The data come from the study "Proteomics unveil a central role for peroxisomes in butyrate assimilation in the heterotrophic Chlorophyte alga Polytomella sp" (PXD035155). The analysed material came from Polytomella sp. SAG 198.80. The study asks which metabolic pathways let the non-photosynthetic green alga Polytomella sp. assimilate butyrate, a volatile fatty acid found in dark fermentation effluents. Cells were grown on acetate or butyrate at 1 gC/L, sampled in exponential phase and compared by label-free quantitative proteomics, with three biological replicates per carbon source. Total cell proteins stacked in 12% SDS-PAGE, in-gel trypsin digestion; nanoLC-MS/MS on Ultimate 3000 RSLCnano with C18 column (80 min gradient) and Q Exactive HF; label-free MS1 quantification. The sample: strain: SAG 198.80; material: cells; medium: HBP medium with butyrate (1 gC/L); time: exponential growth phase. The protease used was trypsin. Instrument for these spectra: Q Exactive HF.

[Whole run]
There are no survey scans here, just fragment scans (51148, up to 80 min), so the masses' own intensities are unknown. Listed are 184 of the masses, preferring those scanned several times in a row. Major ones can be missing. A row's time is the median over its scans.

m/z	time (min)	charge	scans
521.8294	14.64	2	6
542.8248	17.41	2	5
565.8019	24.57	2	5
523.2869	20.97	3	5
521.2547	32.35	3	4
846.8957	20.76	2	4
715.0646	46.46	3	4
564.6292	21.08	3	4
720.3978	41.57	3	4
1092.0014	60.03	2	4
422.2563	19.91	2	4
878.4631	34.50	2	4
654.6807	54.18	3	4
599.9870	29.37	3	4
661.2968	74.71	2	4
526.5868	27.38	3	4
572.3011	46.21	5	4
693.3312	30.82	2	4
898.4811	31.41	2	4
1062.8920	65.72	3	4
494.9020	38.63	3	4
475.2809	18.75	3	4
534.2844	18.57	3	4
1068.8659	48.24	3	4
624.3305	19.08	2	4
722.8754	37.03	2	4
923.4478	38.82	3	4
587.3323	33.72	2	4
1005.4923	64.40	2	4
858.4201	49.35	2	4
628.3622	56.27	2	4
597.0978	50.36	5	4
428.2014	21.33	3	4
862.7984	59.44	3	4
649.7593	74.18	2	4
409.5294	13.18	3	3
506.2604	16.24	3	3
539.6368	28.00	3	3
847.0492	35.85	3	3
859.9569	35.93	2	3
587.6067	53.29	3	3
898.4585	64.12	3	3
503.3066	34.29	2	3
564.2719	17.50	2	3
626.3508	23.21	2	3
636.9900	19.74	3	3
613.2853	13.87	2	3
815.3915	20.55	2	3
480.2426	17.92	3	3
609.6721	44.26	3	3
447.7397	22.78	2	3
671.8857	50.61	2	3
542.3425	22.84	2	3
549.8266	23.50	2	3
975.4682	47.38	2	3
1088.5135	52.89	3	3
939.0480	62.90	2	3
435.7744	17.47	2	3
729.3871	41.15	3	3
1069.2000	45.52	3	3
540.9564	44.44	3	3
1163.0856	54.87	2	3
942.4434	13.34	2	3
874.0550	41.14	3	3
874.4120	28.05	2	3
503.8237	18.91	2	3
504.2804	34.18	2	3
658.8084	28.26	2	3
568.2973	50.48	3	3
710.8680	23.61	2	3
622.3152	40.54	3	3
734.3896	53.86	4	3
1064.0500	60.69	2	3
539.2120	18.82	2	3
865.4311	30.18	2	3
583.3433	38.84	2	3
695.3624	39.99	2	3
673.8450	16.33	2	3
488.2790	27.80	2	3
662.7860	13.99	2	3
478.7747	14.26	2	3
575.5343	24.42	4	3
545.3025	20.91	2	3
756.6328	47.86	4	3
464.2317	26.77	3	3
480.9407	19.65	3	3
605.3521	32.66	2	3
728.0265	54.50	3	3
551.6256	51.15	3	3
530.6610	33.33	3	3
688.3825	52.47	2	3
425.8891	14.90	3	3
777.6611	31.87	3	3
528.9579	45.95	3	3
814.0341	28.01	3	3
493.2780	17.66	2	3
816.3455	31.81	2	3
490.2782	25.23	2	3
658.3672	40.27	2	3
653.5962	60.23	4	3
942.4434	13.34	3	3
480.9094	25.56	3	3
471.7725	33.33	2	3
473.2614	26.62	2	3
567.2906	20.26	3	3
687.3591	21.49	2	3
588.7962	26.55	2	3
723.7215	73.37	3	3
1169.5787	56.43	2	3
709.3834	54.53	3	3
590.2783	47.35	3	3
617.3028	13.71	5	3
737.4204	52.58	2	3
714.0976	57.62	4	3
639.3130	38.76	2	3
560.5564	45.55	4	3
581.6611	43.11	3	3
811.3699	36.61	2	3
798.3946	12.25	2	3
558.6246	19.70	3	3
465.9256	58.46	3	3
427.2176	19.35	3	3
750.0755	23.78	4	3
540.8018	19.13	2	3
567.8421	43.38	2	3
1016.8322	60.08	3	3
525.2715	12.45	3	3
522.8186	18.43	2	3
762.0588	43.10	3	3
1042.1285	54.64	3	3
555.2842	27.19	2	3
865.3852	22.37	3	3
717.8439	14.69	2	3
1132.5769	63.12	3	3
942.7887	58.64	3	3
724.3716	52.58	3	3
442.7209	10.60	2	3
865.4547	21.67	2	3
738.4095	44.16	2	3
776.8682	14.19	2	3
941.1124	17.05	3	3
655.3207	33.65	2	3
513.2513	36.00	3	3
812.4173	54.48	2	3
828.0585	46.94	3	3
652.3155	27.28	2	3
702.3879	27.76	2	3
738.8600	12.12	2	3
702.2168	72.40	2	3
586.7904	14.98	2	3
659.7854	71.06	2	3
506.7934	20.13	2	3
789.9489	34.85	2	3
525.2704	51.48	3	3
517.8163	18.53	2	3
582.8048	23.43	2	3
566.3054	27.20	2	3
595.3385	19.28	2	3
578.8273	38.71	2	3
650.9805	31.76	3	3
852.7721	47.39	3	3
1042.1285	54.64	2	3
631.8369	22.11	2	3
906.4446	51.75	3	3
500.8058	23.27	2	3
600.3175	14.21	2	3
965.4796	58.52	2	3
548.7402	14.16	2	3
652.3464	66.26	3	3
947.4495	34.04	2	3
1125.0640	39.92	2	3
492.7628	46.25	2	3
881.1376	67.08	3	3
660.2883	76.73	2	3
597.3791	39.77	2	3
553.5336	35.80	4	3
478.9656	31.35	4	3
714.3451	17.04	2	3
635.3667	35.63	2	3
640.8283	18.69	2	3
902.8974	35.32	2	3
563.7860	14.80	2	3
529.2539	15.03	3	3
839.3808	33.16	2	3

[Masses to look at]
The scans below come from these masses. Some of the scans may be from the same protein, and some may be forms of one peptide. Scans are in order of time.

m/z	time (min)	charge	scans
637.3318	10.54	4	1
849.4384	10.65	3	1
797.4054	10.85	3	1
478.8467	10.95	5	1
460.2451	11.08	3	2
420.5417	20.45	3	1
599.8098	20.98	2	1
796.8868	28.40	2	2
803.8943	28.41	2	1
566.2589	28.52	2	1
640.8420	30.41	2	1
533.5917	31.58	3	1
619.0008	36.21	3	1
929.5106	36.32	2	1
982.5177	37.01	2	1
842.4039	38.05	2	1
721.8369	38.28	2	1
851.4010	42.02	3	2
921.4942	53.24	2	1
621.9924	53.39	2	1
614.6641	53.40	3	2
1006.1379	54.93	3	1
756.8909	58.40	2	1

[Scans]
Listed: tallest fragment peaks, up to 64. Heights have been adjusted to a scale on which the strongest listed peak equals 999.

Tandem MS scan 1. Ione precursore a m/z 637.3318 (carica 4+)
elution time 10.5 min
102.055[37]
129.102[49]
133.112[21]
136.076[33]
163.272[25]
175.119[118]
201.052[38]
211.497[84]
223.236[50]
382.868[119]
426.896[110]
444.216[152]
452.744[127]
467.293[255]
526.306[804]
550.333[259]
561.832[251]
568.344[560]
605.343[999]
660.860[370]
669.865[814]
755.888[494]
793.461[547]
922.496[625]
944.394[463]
Peptide: KPVAATPAGENGDESAPTTARPPRR
Reliability: highly likely
Protein: Hyaluronan/mRNA-binding protein domain-containing protein (PPAR00522_LOCUS22063, A0A7S0YTE5, Polytomella parva)
Ion assignments: 605.343 (y11 2+), 669.865 (y12 2+), 526.306 (y9 2+), 922.496 (b10), 568.344 (b6), 793.461 (b9), 755.888 (y14 2+), 660.860 (y12-H2O 2+), 550.333 (b6-H2O), 467.293 (b5), 561.832 (y10 2+), 452.744 (b10-H2O 2+), 175.119 (y1), 102.055 (immonium E)

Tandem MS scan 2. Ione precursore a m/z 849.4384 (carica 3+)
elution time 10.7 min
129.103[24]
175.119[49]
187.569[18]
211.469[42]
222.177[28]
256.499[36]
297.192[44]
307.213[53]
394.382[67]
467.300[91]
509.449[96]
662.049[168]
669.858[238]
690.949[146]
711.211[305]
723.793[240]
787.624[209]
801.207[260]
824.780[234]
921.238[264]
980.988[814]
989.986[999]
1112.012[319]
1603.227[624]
Same neutral mass as scan 1, in a different charge state and at about the same time. Shared peaks include scan 1's b5, y1 and y12 2+.
Peptide: KPVAATPAGENGDESAPTTARPPRR
Reliability: about even
Protein: Hyaluronan/mRNA-binding protein domain-containing protein (PPAR00522_LOCUS22063, A0A7S0YTE5, Polytomella parva), if the peptide is right
Ion assignments: 989.986 (y19 2+), 980.988 (y19-H2O 2+), 669.858 (y12 2+), 467.300 (b5), 307.213 (b3-H2O), 175.119 (y1)

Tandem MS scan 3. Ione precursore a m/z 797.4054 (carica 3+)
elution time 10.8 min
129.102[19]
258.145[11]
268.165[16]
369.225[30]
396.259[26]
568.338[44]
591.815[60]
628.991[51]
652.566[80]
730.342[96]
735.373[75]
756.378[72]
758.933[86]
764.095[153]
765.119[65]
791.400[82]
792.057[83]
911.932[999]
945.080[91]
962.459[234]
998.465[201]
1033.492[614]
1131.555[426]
Peptide: KPVAATPAGENGDESAPTTARPPR
Reliability: highly likely
Protein: Hyaluronan/mRNA-binding protein domain-containing protein (PPAR00522_LOCUS22063, A0A7S0YTE5, Polytomella parva)
Ion assignments: 911.932 (y18 2+), 1033.492 (y21 2+), 1131.555 (y23 2+), 962.459 (y19 2+), 791.400 (p-H2O 3+), 591.815 (y11 2+), 568.338 (b6), 369.225 (y3), 396.259 (b4), 268.165 (internal-PVA)

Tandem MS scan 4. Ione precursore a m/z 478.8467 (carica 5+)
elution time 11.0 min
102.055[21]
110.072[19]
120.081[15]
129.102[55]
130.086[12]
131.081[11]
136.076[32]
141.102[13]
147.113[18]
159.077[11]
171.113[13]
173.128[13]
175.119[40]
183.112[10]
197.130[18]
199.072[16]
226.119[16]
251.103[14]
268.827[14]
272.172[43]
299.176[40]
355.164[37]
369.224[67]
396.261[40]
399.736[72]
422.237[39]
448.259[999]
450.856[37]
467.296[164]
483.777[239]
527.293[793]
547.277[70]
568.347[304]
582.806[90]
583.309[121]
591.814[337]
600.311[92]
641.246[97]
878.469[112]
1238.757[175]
Same neutral mass as scan 3, in a different charge state and at about the same time. Recurring here: scan 3's b4, b6, y3 and y11 2+.
Peptide: KPVAATPAGENGDESAPTTARPPR
Reliability: almost certain
Protein: Hyaluronan/mRNA-binding protein domain-containing protein (PPAR00522_LOCUS22063, A0A7S0YTE5, Polytomella parva)
Ion assignments: 448.259 (y8 2+), 527.293 (y10 2+), 591.814 (y11 2+), 568.347 (b6), 483.777 (y9 2+), 467.296 (b5), 583.309 (y11-H2O 2+ M+1), 582.806 (y11-H2O 2+), 399.736 (y7 2+), 369.224 (y3), 272.172 (y2), 299.176 (y8 3+), 175.119 (y1), 396.261 (b4), 355.164 (internal-PAGE), 102.055 (immonium E), 197.130 (internal-PV), 226.119 (internal-PAG), 171.113 (internal-VA), 159.077 (internal-SA), 131.081 (internal-SA-CO)

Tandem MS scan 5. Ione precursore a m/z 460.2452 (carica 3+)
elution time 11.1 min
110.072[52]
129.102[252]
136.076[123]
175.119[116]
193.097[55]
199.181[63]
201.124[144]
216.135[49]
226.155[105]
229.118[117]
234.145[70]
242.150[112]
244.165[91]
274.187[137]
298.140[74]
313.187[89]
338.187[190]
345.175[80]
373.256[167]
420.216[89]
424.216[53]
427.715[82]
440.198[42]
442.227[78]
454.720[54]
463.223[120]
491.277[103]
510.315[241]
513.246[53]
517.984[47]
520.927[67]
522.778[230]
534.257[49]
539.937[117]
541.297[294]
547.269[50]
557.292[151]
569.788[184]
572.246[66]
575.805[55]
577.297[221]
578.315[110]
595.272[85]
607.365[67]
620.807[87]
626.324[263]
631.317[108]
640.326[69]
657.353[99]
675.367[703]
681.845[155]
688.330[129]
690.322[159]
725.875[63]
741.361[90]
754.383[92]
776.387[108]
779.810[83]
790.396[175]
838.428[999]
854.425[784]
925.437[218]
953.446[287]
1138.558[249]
Peptide: unidentified

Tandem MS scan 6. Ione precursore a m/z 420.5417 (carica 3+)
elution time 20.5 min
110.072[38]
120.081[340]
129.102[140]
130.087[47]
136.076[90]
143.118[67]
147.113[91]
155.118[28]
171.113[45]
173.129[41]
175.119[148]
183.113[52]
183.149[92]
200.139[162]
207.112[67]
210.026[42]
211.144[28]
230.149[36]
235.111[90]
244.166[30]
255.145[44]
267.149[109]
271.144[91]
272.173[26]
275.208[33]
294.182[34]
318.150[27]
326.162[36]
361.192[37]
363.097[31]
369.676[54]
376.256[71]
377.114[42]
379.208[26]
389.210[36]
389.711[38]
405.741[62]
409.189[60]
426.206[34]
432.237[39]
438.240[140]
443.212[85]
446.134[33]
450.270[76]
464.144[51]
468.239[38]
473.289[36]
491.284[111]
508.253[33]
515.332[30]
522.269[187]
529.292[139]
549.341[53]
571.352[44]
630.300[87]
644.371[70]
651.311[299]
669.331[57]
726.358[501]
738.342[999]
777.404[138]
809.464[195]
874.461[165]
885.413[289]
Peptide: NLFFSC(+57.02)DTKK
Reliability: almost certain
Protein: UDP-glucose 6-dehydrogenase (PPAR00522_LOCUS13861, A0A7S0YIZ8, Polytomella parva)
Ion assignments: 738.342 (y6), 120.081 (immonium F), 651.311 (y5), 885.413 (y7), 522.269 (b4), 200.139 (a2), 129.102 (y1-H2O), 491.284 (y4), 147.113 (y1), 443.212 (y7 2+), 376.256 (y3), 369.676 (y6 2+), 464.144 (internal-SC(+57.02)DT), 130.087 (y1-NH3), 377.114 (internal-C(+57.02)DT), 230.149 (internal-TK), 326.162 (y5 2+), 275.208 (y2), 363.097 (internal-SC(+57.02)D)

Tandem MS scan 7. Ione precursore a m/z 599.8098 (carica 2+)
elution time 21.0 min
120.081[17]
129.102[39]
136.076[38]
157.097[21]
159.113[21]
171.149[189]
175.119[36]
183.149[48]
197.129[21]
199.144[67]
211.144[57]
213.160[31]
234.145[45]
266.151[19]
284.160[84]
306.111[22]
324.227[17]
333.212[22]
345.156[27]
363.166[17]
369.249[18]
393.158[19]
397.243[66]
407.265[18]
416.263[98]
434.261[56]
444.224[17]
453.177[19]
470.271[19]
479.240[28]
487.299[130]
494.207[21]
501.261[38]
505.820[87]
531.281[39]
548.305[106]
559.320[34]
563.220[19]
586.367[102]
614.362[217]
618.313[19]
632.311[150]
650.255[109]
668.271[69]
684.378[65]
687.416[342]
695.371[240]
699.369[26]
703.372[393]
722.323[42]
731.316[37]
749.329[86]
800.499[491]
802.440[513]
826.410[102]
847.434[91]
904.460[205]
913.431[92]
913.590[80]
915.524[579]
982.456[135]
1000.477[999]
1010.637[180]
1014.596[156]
Peptide: VVSSMFNTVSK
Reliability: almost certain
Protein: UDP-glucose 6-dehydrogenase (PPAR00522_LOCUS13861, A0A7S0YIZ8, Polytomella parva)
Ion assignments: 1000.477 (y9), 695.371 (y6), 171.149 (a2), 982.456 (y9-H2O), 548.305 (y5), 826.410 (y7), 199.144 (b2), 434.261 (y4), 234.145 (y2), 129.102 (y1-H2O), 531.281 (y5-NH3), 345.156 (internal-FNT-H2O), 306.111 (internal-SSM), 333.212 (y3), 494.207 (internal-MFNT), 453.177 (internal-SSMF), 393.158 (internal-MFN), 120.081 (immonium F), 363.166 (internal-FNT)

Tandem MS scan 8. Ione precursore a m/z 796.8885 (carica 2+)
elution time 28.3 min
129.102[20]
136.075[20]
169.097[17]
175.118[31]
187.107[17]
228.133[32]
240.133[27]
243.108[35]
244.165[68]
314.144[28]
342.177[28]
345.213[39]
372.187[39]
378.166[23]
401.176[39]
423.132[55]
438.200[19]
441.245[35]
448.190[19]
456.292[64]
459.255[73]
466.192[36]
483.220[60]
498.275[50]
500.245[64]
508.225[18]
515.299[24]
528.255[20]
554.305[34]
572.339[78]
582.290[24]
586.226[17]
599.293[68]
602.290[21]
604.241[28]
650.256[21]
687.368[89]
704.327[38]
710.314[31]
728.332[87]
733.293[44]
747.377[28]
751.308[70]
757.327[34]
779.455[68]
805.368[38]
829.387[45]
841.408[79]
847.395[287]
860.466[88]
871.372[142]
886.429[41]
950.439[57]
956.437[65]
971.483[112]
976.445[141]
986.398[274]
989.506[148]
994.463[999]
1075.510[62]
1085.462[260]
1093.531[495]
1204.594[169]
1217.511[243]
Peptide: VSANQVFC(+57.02)DINTPK
Reliability: almost certain
Protein: UDP-glucose 6-dehydrogenase (PPAR00522_LOCUS13861, A0A7S0YIZ8, Polytomella parva)
Ion assignments: 994.463 (y8), 1093.531 (y9), 847.395 (y7), 976.445 (y8-H2O), 687.368 (y6), 572.339 (y5), 459.255 (y4), 244.165 (y2), 500.245 (b5), 483.220 (b5-NH3), 423.132 (internal-FC(+57.02)D), 829.387 (y7-H2O), 401.176 (internal-SANQ), 345.213 (y3), 372.187 (b4), 243.108 (internal-NQ), 441.245 (y4-H2O), 342.177 (internal-NQV), 314.144 (internal-ANQ), 240.133 (b3-H2O), 582.290 (b6-NH3), 602.290 (y10-H2O 2+), 129.102 (y1-H2O), 187.107 (b2), 169.097 (b2-H2O)
Looks chimeric with: GVAFMVDNC(+57.02)SYTAR, charge 2, m/z 795.85; its peaks: 175.118 (y1), 228.133 (b3), 757.327 (y6), 871.372 (y7), 986.398 (y8), 1085.462 (y9)

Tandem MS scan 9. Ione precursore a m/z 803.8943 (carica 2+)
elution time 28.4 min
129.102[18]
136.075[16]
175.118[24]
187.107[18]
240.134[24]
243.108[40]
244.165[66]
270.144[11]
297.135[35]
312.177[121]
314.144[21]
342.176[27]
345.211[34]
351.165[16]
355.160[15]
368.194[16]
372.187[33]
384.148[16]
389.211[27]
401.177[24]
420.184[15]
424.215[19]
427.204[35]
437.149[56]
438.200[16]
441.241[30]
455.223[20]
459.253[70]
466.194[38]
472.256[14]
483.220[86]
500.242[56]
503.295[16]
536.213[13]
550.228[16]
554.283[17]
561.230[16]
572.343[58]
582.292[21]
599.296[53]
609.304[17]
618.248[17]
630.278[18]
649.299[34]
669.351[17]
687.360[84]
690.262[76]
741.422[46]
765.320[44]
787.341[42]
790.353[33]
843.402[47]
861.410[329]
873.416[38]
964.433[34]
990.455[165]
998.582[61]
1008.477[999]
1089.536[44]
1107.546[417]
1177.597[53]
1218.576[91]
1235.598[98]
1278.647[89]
Against scan 8, the neutral mass is about 14.01 Da heavier. The peaks in common include scan 8's b2, b4, b5, y2, y3, y4, y5 and y6. Shifted by that mass: that scan's y7 to 861.410, y8 to 1008.477, y9 to 1107.546.
Peptide: VSANQVFC(+71.04)DINTPK
Reliability: highly likely
Protein: UDP-glucose 6-dehydrogenase (PPAR00522_LOCUS13861, A0A7S0YIZ8, Polytomella parva)
Ion assignments: 1008.477 (y8), 1107.546 (y9), 861.410 (y7), 990.455 (y8-H2O), 1235.598 (y10), 1218.576 (y10-NH3), 483.220 (b5-NH3), 687.360 (y6), 459.253 (y4), 244.165 (y2), 572.343 (y5), 500.242 (b5), 437.149 (internal-FC(+71.04)D), 843.402 (y7-H2O), 1089.536 (y9-H2O), 243.108 (internal-NQ), 345.211 (y3), 372.187 (b4), 441.241 (y4-H2O), 342.176 (internal-NQV), 240.134 (b3-H2O), 401.177 (internal-SANQ), 582.292 (b6-NH3), 314.144 (internal-ANQ), 129.102 (y1-H2O), 187.107 (b2), 554.283 (y9 2+), 609.304 (y10-H2O 2+), 669.351 (y6-H2O), 550.228 (internal-FC(+71.04)DI), 355.160 (b4-NH3), 536.213 (internal-VFC(+71.04)D)

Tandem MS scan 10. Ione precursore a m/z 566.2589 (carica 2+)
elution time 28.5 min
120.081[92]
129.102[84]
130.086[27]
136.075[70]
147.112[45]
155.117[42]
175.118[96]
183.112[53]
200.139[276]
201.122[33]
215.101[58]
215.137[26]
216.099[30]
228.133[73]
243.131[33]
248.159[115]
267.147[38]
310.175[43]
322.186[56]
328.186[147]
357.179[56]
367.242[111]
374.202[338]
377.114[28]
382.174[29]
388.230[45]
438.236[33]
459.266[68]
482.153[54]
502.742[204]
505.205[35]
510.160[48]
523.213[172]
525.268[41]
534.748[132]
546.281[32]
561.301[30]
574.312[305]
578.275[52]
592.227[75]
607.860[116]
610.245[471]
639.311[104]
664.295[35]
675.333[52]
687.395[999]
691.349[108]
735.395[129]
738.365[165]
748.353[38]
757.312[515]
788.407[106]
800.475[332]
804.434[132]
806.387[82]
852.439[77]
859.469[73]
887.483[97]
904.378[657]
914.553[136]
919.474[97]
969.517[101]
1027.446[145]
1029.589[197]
Against scan 6, the neutral mass is about 128.10 Da lighter. Recurring here: scan 6's y1. Moved by the same mass: scan 6's y3 to 248.159 (y2 here), y5 to 523.213 (y4 here), y6 to 610.245 (y5 here), y7 to 757.312 (y6 here).
Peptide: NLFFSC(+57.02)DTK
Reliability: almost certain
Protein: UDP-glucose 6-dehydrogenase (PPAR00522_LOCUS13861, A0A7S0YIZ8, Polytomella parva)
Ion assignments: 904.378 (y7), 757.312 (y6), 610.245 (y5), 200.139 (a2), 523.213 (y4), 248.159 (y2), 120.081 (immonium F), 129.102 (y1-H2O), 592.227 (y5-H2O), 228.133 (b2), 510.160 (internal-FSC(+57.02)D), 147.112 (y1), 505.205 (y4-H2O), 382.174 (internal-FFS), 130.086 (y1-NH3)

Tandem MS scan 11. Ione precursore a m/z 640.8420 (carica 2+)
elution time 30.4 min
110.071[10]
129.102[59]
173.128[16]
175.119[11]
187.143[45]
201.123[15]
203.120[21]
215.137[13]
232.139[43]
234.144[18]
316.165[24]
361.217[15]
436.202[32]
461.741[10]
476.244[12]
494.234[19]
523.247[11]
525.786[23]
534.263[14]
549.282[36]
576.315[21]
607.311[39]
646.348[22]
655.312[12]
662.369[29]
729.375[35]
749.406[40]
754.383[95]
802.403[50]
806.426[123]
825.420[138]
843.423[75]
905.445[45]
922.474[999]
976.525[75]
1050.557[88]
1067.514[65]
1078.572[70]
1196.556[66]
Peptide: MVKPAFIFDGR
Reliability: almost certain
Protein: UDP-glucose 6-dehydrogenase (PPAR00522_LOCUS13861, A0A7S0YIZ8, Polytomella parva)
Ion assignments: 922.474 (y8), 825.420 (y7), 754.383 (y6), 1050.557 (y9), 905.445 (y8-NH3), 232.139 (y2), 607.311 (y5), 316.165 (internal-PAF), 525.786 (y9 2+), 203.120 (a2), 576.315 (internal-PAFIF), 494.234 (y4), 175.119 (y1), 461.741 (y8 2+)

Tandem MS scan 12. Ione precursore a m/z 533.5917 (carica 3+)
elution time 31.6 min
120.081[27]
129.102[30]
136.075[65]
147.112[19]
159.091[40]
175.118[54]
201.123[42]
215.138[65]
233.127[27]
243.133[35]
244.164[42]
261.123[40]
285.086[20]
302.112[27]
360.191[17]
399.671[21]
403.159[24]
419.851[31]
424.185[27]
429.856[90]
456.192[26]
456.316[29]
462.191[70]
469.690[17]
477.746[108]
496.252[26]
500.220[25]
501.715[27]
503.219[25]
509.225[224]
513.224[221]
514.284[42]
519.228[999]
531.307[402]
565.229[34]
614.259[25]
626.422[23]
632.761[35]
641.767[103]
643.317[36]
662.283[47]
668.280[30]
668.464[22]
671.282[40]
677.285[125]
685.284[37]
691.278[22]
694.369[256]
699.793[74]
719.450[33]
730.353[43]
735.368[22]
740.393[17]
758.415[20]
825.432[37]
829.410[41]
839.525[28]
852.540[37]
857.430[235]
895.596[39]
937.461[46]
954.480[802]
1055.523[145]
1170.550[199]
Peptide: LEWDTPYYPMKR
Reliability: almost certain
Protein: UDP-glucose 6-dehydrogenase (PPAR00522_LOCUS13861, A0A7S0YIZ8, Polytomella parva)
Ion assignments: 954.480 (y7), 531.307 (y4), 694.369 (y5), 857.430 (y6), 1170.550 (y9), 1055.523 (y8), 477.746 (y7 2+), 215.138 (a2), 136.075 (immonium Y), 175.118 (y1), 937.461 (y7-NH3), 514.284 (y4-NH3), 261.123 (internal-PY), 159.091 (immonium W), 243.133 (b2), 424.185 (internal-PYY), 233.127 (internal-PY-CO), 302.112 (internal-WD), 403.159 (internal-WDT)

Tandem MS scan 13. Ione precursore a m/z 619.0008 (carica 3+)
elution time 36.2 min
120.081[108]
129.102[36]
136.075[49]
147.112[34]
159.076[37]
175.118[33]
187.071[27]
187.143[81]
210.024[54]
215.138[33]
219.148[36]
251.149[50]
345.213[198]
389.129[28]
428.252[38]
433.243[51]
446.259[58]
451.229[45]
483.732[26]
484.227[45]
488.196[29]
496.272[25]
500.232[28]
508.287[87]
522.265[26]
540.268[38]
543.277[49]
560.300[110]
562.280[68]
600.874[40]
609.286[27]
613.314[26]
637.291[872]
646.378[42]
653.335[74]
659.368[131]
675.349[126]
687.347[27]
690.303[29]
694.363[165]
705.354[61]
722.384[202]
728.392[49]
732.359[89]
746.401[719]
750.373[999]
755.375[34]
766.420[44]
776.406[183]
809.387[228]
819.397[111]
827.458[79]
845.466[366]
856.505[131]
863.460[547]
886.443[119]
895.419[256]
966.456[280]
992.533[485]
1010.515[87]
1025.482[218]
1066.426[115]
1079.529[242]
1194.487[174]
Peptide: HLAEADIIFVSVNTPTK
Reliability: almost certain
Protein: UDP-glucose 6-dehydrogenase (PPAR00522_LOCUS13861, A0A7S0YIZ8, Polytomella parva)
Ion assignments: 750.373 (b7), 637.291 (b6), 746.401 (y7), 863.460 (b8), 992.533 (y9), 845.466 (y8), 722.384 (a7), 345.213 (y3), 659.368 (y6), 560.300 (y5), 120.081 (immonium F), 732.359 (b7-H2O), 827.458 (y8-H2O), 446.259 (y4), 433.243 (internal-FVSV), 251.149 (b2), 543.277 (y5-NH3), 728.392 (y7-H2O), 451.229 (b4), 428.252 (y4-H2O), 129.102 (y1-H2O), 147.112 (y1), 522.265 (b5)
Looks chimeric with: DASDVAQDFQTLESAQK, charge 3, m/z 618.29; its peaks: 187.071 (b2), 389.129 (b4), 488.196 (b5), 562.280 (y5), 776.406 (y7)

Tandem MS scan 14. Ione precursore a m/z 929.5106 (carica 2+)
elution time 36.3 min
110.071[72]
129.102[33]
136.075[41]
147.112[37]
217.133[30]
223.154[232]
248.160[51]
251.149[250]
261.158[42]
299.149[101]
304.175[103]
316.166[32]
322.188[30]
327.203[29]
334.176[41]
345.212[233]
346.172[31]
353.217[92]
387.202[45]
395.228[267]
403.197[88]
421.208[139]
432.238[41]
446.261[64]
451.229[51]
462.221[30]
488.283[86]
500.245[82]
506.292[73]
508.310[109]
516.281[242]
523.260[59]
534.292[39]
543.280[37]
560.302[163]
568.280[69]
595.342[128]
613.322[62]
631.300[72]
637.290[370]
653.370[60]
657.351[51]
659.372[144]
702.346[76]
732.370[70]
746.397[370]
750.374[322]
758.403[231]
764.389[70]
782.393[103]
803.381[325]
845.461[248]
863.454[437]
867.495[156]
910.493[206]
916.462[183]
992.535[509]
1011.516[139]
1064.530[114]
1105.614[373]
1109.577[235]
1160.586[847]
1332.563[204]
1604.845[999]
Peptide: HLAEADIIFVSVNTPTK with an M+3 precursor
Reliability: almost certain
Protein: UDP-glucose 6-dehydrogenase (PPAR00522_LOCUS13861, A0A7S0YIZ8, Polytomella parva)
Ion assignments: 1604.845 (y15), 992.535 (y9), 863.454 (b8), 1105.614 (y10), 637.290 (b6), 746.397 (y7), 750.374 (b7), 251.149 (b2), 845.461 (y8), 1109.577 (b10), 345.212 (y3), 223.154 (a2), 758.403 (y14-H2O 2+), 560.302 (y5), 659.372 (y6), 304.175 (b3-H2O), 110.071 (immonium H), 732.370 (b7-H2O), 446.261 (y4), 451.229 (b4), 248.160 (y2), 261.158 (internal-IF), 432.238 (b8 2+), 334.176 (internal-FVS), 147.112 (y1), 543.280 (y5-NH3), 129.102 (y1-H2O), 316.166 (internal-FVS-H2O), 322.188 (b3), 327.203 (y3-H2O)

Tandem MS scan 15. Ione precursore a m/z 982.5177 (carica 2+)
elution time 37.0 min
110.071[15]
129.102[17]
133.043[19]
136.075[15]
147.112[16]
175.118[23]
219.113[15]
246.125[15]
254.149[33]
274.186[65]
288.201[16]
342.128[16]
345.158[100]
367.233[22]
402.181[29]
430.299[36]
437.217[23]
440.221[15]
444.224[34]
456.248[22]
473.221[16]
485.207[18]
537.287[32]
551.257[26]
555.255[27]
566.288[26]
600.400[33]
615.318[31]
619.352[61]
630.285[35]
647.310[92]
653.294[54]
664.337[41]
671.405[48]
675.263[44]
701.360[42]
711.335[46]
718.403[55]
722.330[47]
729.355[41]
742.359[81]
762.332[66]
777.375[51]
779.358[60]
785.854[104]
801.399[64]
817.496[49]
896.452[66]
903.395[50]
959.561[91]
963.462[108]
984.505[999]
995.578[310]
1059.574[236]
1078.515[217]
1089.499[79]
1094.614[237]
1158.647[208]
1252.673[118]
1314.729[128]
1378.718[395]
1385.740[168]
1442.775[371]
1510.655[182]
Peptide: IAC(+57.02)IGAGYVGGPTM(+15.99)AVVALK
Reliability: highly likely
Protein: UDP-glucose 6-dehydrogenase (PPAR00522_LOCUS13861, A0A7S0YIZ8, Polytomella parva)
Ion assignments: 1378.718 (y14), 995.578 (y11-CH4SO), 1059.574 (y11), 1158.647 (y12), 1314.729 (y14-CH4SO), 345.158 (b3), 430.299 (y4), 600.400 (y6), 133.043 (immonium C(cam)), 129.102 (y1-H2O), 147.112 (y1), 440.221 (b4-H2O), 136.075 (immonium Y)

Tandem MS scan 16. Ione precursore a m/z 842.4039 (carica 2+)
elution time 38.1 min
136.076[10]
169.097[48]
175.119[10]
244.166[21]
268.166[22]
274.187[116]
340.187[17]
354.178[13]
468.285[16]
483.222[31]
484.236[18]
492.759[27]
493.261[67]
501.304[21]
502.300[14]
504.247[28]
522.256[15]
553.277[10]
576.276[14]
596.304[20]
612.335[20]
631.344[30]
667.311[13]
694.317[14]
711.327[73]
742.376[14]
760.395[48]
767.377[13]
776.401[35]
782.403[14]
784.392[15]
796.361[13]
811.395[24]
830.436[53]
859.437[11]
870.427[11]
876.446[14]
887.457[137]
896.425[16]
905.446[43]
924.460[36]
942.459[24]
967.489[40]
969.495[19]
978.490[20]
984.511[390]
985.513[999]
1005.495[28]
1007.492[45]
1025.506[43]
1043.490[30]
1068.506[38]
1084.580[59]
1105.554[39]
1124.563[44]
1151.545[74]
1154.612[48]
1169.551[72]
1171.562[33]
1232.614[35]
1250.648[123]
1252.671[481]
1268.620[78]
Peptide: GLINDGATC(+57.02)FIYDPK
Reliability: highly likely
Protein: UDP-glucose 6-dehydrogenase (PPAR00522_LOCUS13861, A0A7S0YIZ8, Polytomella parva)
Ion assignments: 1171.562 (y10), 1043.490 (y8), 504.247 (y4-H2O), 244.166 (y2), 522.256 (y4), 742.376 (b8), 782.403 (y6), 136.076 (immonium Y)

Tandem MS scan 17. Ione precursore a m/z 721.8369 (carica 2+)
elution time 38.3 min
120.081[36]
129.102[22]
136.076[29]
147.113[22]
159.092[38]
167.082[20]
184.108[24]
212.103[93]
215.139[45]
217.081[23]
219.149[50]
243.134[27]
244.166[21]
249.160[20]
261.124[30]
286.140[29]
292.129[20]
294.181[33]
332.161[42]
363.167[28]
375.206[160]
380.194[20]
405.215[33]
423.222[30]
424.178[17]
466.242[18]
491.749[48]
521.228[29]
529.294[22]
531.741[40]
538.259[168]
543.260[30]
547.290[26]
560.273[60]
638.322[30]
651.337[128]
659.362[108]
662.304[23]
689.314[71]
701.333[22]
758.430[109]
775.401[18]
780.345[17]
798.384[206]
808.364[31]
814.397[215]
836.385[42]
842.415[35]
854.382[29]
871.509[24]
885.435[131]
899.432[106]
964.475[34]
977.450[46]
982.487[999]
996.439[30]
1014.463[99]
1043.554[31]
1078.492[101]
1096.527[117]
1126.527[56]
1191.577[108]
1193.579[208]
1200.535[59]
Against scan 12, the neutral mass is about 156.09 Da lighter. Shared peaks include scan 12's b2. Shifted by that mass: that scan's y4 to 375.206 (y3 here), y6 to 701.333 (y5 here), y7 to 798.384 (y6 here), y8 to 899.432 (y7 here), y9 to 1014.463 (y8 here).
Peptide: LEWDTPYYPMK
Reliability: almost certain
Protein: UDP-glucose 6-dehydrogenase (PPAR00522_LOCUS13861, A0A7S0YIZ8, Polytomella parva)
Ion assignments: 798.384 (y6), 375.206 (y3), 899.432 (y7), 1014.463 (y8), 1200.535 (y9), 215.139 (a2), 159.092 (immonium W), 261.124 (y2-NH3), 136.076 (immonium Y), 243.134 (b2), 701.333 (y5), 147.113 (y1), 129.102 (y1-H2O)
Looks chimeric with: FVPNPAYIDEFK, charge 2, m/z 720.36; its peaks: 294.181 (y2), 423.222 (y3), 651.337 (y5), 814.397 (y6), 885.435 (y7), 982.487 (y8), 1096.527 (y9), 1193.579 (y10)

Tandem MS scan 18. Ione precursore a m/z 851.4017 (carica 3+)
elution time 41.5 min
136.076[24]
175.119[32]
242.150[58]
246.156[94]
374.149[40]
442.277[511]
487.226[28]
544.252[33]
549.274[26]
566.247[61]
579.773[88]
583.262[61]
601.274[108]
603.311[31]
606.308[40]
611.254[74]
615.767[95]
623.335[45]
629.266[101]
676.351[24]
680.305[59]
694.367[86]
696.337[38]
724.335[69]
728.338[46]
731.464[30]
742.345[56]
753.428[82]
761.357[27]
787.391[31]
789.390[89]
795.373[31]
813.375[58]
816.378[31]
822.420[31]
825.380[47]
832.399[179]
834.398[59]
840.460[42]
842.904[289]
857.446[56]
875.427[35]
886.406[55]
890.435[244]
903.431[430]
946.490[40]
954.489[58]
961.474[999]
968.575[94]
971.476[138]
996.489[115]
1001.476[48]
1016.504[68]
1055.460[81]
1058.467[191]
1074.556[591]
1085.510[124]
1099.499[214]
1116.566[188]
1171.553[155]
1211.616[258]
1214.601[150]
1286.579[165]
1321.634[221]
Peptide: SIHPNPDAAISYDAENYAFDLTK
Reliability: almost certain
Protein: type I protein arginine methyltransferase (PPAR00522_LOCUS14557, A0A7S0V4F3, Polytomella parva)
Ion assignments: 903.431 (b9), 1099.499 (y20-NH3 2+), 832.399 (b8), 1286.579 (y11), 1171.553 (y10), 971.476 (y8), 1085.510 (b11-H2O), 694.367 (y6), 1016.504 (b10), 857.446 (y7), 886.406 (b9-NH3), 825.380 (y14 2+), 623.335 (y5), 606.308 (y5-NH3), 875.427 (a9), 816.378 (y14-H2O 2+), 761.357 (b7), 549.274 (b5), 136.076 (immonium Y), 676.351 (y6-H2O)

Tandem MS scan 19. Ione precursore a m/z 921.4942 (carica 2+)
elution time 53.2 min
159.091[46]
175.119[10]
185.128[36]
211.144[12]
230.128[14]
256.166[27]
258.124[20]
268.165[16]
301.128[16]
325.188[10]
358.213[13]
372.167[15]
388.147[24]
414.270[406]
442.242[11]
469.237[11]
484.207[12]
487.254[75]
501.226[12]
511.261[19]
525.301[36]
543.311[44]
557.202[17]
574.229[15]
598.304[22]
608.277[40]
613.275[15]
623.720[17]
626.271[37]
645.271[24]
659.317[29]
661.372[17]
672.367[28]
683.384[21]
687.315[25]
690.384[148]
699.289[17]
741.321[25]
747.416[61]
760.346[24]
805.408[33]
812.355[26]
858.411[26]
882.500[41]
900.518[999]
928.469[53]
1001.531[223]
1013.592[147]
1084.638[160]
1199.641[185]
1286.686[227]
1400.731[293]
Peptide: IAAWNSDALPIFEPGLK
Reliability: almost certain
Protein: UDP-glucose 6-dehydrogenase (PPAR00522_LOCUS13861, A0A7S0YIZ8, Polytomella parva)
Ion assignments: 900.518 (y8), 414.270 (y4), 1400.731 (y13), 1286.686 (y12), 1084.638 (y10), 690.384 (y6), 1013.592 (y9), 487.254 (internal-PIFE), 159.091 (immonium W), 543.311 (y5), 882.500 (y8-H2O), 185.128 (b2), 525.301 (y5-H2O), 672.367 (y6-H2O), 256.166 (b3), 812.355 (b8-NH3), 741.321 (b7-NH3), 388.147 (internal-NSDA), 258.124 (internal-AW), 301.128 (internal-WN), 268.165 (internal-PGL), 372.167 (internal-AWN), 230.128 (internal-AW-CO), 358.213 (internal-PIF), 211.144 (internal-LP), 442.242 (b4)

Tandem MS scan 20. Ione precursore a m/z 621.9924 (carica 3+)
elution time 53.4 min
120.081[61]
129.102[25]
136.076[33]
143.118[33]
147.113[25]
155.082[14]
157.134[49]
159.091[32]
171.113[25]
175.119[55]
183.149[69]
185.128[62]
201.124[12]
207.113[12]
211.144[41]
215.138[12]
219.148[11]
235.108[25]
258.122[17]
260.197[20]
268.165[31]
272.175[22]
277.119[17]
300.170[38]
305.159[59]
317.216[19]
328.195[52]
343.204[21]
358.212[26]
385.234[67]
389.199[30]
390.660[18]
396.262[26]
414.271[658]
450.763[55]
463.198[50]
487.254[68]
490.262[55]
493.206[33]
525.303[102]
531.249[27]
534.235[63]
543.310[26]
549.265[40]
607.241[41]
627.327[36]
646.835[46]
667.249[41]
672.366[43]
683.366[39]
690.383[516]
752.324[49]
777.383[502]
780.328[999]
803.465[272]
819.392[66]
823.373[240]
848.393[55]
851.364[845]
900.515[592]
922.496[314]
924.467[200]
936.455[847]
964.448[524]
Against scan 19, the neutral mass is about 21.98 Da heavier. Recurring here: that scan's b2, y4, y5, y6 and y8.
Peptide: IAAWNSDALPIFEPGLK + a sodium ion in place of a proton (+21.982 Da) (site open)
Reliability: highly likely
Protein: UDP-glucose 6-dehydrogenase (PPAR00522_LOCUS13861, A0A7S0YIZ8, Polytomella parva)
Ion assignments: 780.328 (b7), 936.455 (a9), 851.364 (b8), 414.271 (y4), 900.515 (y8), 964.448 (b9), 690.383 (y6), 803.465 (y7), 823.373 (a8), 525.303 (y5-H2O), 183.149 (internal-LP-CO), 487.254 (internal-PIFE), 185.128 (b2), 120.081 (immonium F), 450.763 (y8 2+), 157.134 (a2), 672.366 (y6-H2O), 211.144 (internal-LP), 143.118 (internal-GL-CO), 159.091 (immonium W), 268.165 (internal-PGL), 396.262 (y4-H2O), 358.212 (internal-PIF), 543.310 (y5), 171.113 (internal-GL), 147.113 (y1), 129.102 (y1-H2O), 260.197 (y2), 317.216 (y3), 258.122 (internal-AW), 277.119 (internal-FE), 155.082 (internal-PG)

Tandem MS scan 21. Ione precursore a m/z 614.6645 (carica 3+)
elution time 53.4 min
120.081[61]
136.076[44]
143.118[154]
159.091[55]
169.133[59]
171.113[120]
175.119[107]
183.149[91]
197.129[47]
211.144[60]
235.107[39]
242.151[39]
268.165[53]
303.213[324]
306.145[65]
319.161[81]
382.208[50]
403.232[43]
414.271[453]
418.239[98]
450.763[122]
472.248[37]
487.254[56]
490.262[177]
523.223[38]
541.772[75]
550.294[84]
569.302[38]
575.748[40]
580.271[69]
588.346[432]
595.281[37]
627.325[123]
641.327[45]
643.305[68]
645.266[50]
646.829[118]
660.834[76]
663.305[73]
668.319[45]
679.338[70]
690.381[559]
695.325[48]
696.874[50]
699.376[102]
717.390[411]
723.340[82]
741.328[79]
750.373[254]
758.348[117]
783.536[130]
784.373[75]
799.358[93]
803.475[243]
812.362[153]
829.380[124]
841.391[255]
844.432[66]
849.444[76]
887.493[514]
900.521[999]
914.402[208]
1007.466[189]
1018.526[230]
The same neutral mass as scan 19, at another charge and at about the same time. The peaks in common include scan 19's y4, y6 and y8.
Peptide: IAAWNSDALPIFEPGLK
Reliability: highly likely
Protein: UDP-glucose 6-dehydrogenase (PPAR00522_LOCUS13861, A0A7S0YIZ8, Polytomella parva)
Ion assignments: 900.521 (y8), 690.381 (y6), 414.271 (y4), 812.362 (b8-NH3), 829.380 (b8), 450.763 (y8 2+), 758.348 (b7), 120.081 (immonium F), 487.254 (internal-PIFE), 159.091 (immonium W), 268.165 (internal-PGL), 641.327 (internal-PIFEPG)

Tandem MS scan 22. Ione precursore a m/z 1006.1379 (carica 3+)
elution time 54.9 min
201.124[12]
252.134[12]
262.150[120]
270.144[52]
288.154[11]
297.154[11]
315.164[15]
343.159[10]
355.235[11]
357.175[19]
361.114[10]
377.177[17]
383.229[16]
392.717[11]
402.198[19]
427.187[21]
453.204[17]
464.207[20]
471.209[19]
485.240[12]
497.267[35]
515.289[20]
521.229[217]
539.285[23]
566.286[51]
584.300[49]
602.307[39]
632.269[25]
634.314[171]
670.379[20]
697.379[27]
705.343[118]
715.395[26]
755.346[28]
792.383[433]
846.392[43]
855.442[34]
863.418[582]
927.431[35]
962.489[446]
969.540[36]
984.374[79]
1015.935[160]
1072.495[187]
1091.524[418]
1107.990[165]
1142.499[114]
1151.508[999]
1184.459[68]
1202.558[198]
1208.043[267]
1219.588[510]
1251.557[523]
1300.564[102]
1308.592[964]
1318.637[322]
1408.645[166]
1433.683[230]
Peptide: ISSINSISALC(+57.02)EASGADVQEVASAIGSDSR with a sodium ion in place of a proton (+21.982 Da) (unlocalised)
Reliability: highly likely
Protein: UDP-glucose 6-dehydrogenase (PPAR00522_LOCUS13861, A0A7S0YIZ8, Polytomella parva)
Ion assignments: 1151.508 (y23 2+), 1308.592 (y26 2+), 863.418 (y9), 1251.557 (y25 2+), 1219.588 (y12), 962.489 (y10), 792.383 (y8), 1091.524 (y11), 1318.637 (y13), 1208.043 (y24 2+), 1433.683 (y14), 521.229 (y5), 1202.558 (y12-NH3), 634.314 (y6), 1408.645 (y28 2+), 1107.990 (y22 2+), 1015.935 (y20 2+), 262.150 (y2), 705.343 (y7), 1142.499 (y23-H2O 2+), 270.144 (b3-H2O), 584.300 (b6-H2O), 846.392 (y9-NH3), 602.307 (b6), 497.267 (b5-H2O), 855.442 (b9-H2O), 697.379 (b7-H2O), 715.395 (b7), 464.207 (y4), 515.289 (b5), 357.175 (internal-VQE), 402.198 (internal-SSIN), 377.177 (y3), 383.229 (b4-H2O), 315.164 (internal-SIN), 201.124 (b2), 288.154 (b3), 297.154 (internal-SIN-H2O), 343.159 (internal-DVQ)

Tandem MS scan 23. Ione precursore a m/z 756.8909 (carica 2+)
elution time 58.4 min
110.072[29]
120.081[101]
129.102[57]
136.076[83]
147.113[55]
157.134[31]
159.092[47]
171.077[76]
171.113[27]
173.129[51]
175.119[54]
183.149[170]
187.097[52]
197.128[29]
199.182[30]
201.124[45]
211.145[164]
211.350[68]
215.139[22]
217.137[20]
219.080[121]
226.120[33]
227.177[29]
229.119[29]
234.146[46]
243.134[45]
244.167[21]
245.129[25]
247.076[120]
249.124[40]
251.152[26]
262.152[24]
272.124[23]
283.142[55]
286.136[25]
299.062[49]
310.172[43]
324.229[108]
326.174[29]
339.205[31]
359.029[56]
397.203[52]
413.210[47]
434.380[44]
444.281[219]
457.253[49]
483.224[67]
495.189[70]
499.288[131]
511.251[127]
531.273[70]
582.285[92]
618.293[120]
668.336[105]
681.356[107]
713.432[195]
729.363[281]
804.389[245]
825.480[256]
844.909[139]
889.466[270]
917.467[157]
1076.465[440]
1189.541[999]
Peptide: no confident match

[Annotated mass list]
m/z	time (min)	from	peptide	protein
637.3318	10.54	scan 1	KPVAATPAGENGDESAPTTARPPRR	Hyaluronan/mRNA-binding protein domain-containing protein (A0A7S0YTE5)
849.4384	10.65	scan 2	KPVAATPAGENGDESAPTTARPPRR (uncertain)	Hyaluronan/mRNA-binding protein domain-containing protein (A0A7S0YTE5), if the peptide is right
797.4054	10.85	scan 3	KPVAATPAGENGDESAPTTARPPR	Hyaluronan/mRNA-binding protein domain-containing protein (A0A7S0YTE5)
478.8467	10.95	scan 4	KPVAATPAGENGDESAPTTARPPR	Hyaluronan/mRNA-binding protein domain-containing protein (A0A7S0YTE5)
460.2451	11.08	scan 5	unknown	-
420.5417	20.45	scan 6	NLFFSC(+57.02)DTKK	UDP-glucose 6-dehydrogenase (A0A7S0YIZ8)
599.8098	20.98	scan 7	VVSSMFNTVSK	UDP-glucose 6-dehydrogenase (A0A7S0YIZ8)
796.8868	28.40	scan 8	VSANQVFC(+57.02)DINTPK	UDP-glucose 6-dehydrogenase (A0A7S0YIZ8)
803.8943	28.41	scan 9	VSANQVFC(+71.04)DINTPK	UDP-glucose 6-dehydrogenase (A0A7S0YIZ8)
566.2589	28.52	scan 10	NLFFSC(+57.02)DTK	UDP-glucose 6-dehydrogenase (A0A7S0YIZ8)
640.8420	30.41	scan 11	MVKPAFIFDGR	UDP-glucose 6-dehydrogenase (A0A7S0YIZ8)
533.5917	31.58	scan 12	LEWDTPYYPMKR	UDP-glucose 6-dehydrogenase (A0A7S0YIZ8)
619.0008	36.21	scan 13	HLAEADIIFVSVNTPTK	UDP-glucose 6-dehydrogenase (A0A7S0YIZ8)
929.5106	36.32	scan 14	HLAEADIIFVSVNTPTK with an M+3 precursor	UDP-glucose 6-dehydrogenase (A0A7S0YIZ8)
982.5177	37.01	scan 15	IAC(+57.02)IGAGYVGGPTM(+15.99)AVVALK	UDP-glucose 6-dehydrogenase (A0A7S0YIZ8)
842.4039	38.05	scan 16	GLINDGATC(+57.02)FIYDPK	UDP-glucose 6-dehydrogenase (A0A7S0YIZ8)
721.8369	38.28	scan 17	LEWDTPYYPMK	UDP-glucose 6-dehydrogenase (A0A7S0YIZ8)
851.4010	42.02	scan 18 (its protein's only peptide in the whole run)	SIHPNPDAAISYDAENYAFDLTK	type I protein arginine methyltransferase (A0A7S0V4F3) (rests on one peptide)
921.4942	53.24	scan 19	IAAWNSDALPIFEPGLK	UDP-glucose 6-dehydrogenase (A0A7S0YIZ8)
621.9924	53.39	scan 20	IAAWNSDALPIFEPGLK with a sodium ion in place of a proton (+21.982 Da) (unlocalised)	UDP-glucose 6-dehydrogenase (A0A7S0YIZ8)
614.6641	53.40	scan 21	IAAWNSDALPIFEPGLK	UDP-glucose 6-dehydrogenase (A0A7S0YIZ8)
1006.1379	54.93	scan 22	ISSINSISALC(+57.02)EASGADVQEVASAIGSDSR and a sodium ion in place of a proton (+21.982 Da), position not fixed by the fragments	UDP-glucose 6-dehydrogenase (A0A7S0YIZ8)
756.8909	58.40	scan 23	unknown	-

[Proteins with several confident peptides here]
- Scans 1, 3 and 4: 2 peptides of Hyaluronan/mRNA-binding protein domain-containing protein (PPAR00522_LOCUS22063, A0A7S0YTE5, Polytomella parva). These scans cover residues 90-114 of its 187 residues. Scan 2 may belong here too.
- Scans 6, 7, 8, 9, 10, 11, 12, 13, 14, 15, 16, 17, 19, 20, 21 and 22: 12 peptides of UDP-glucose 6-dehydrogenase (PPAR00522_LOCUS13861, A0A7S0YIZ8, Polytomella parva). These scans cover residues 3-22, 38-54, 64-90, 228-257, 315-325, 353-393 and 438-448 of its 475 residues.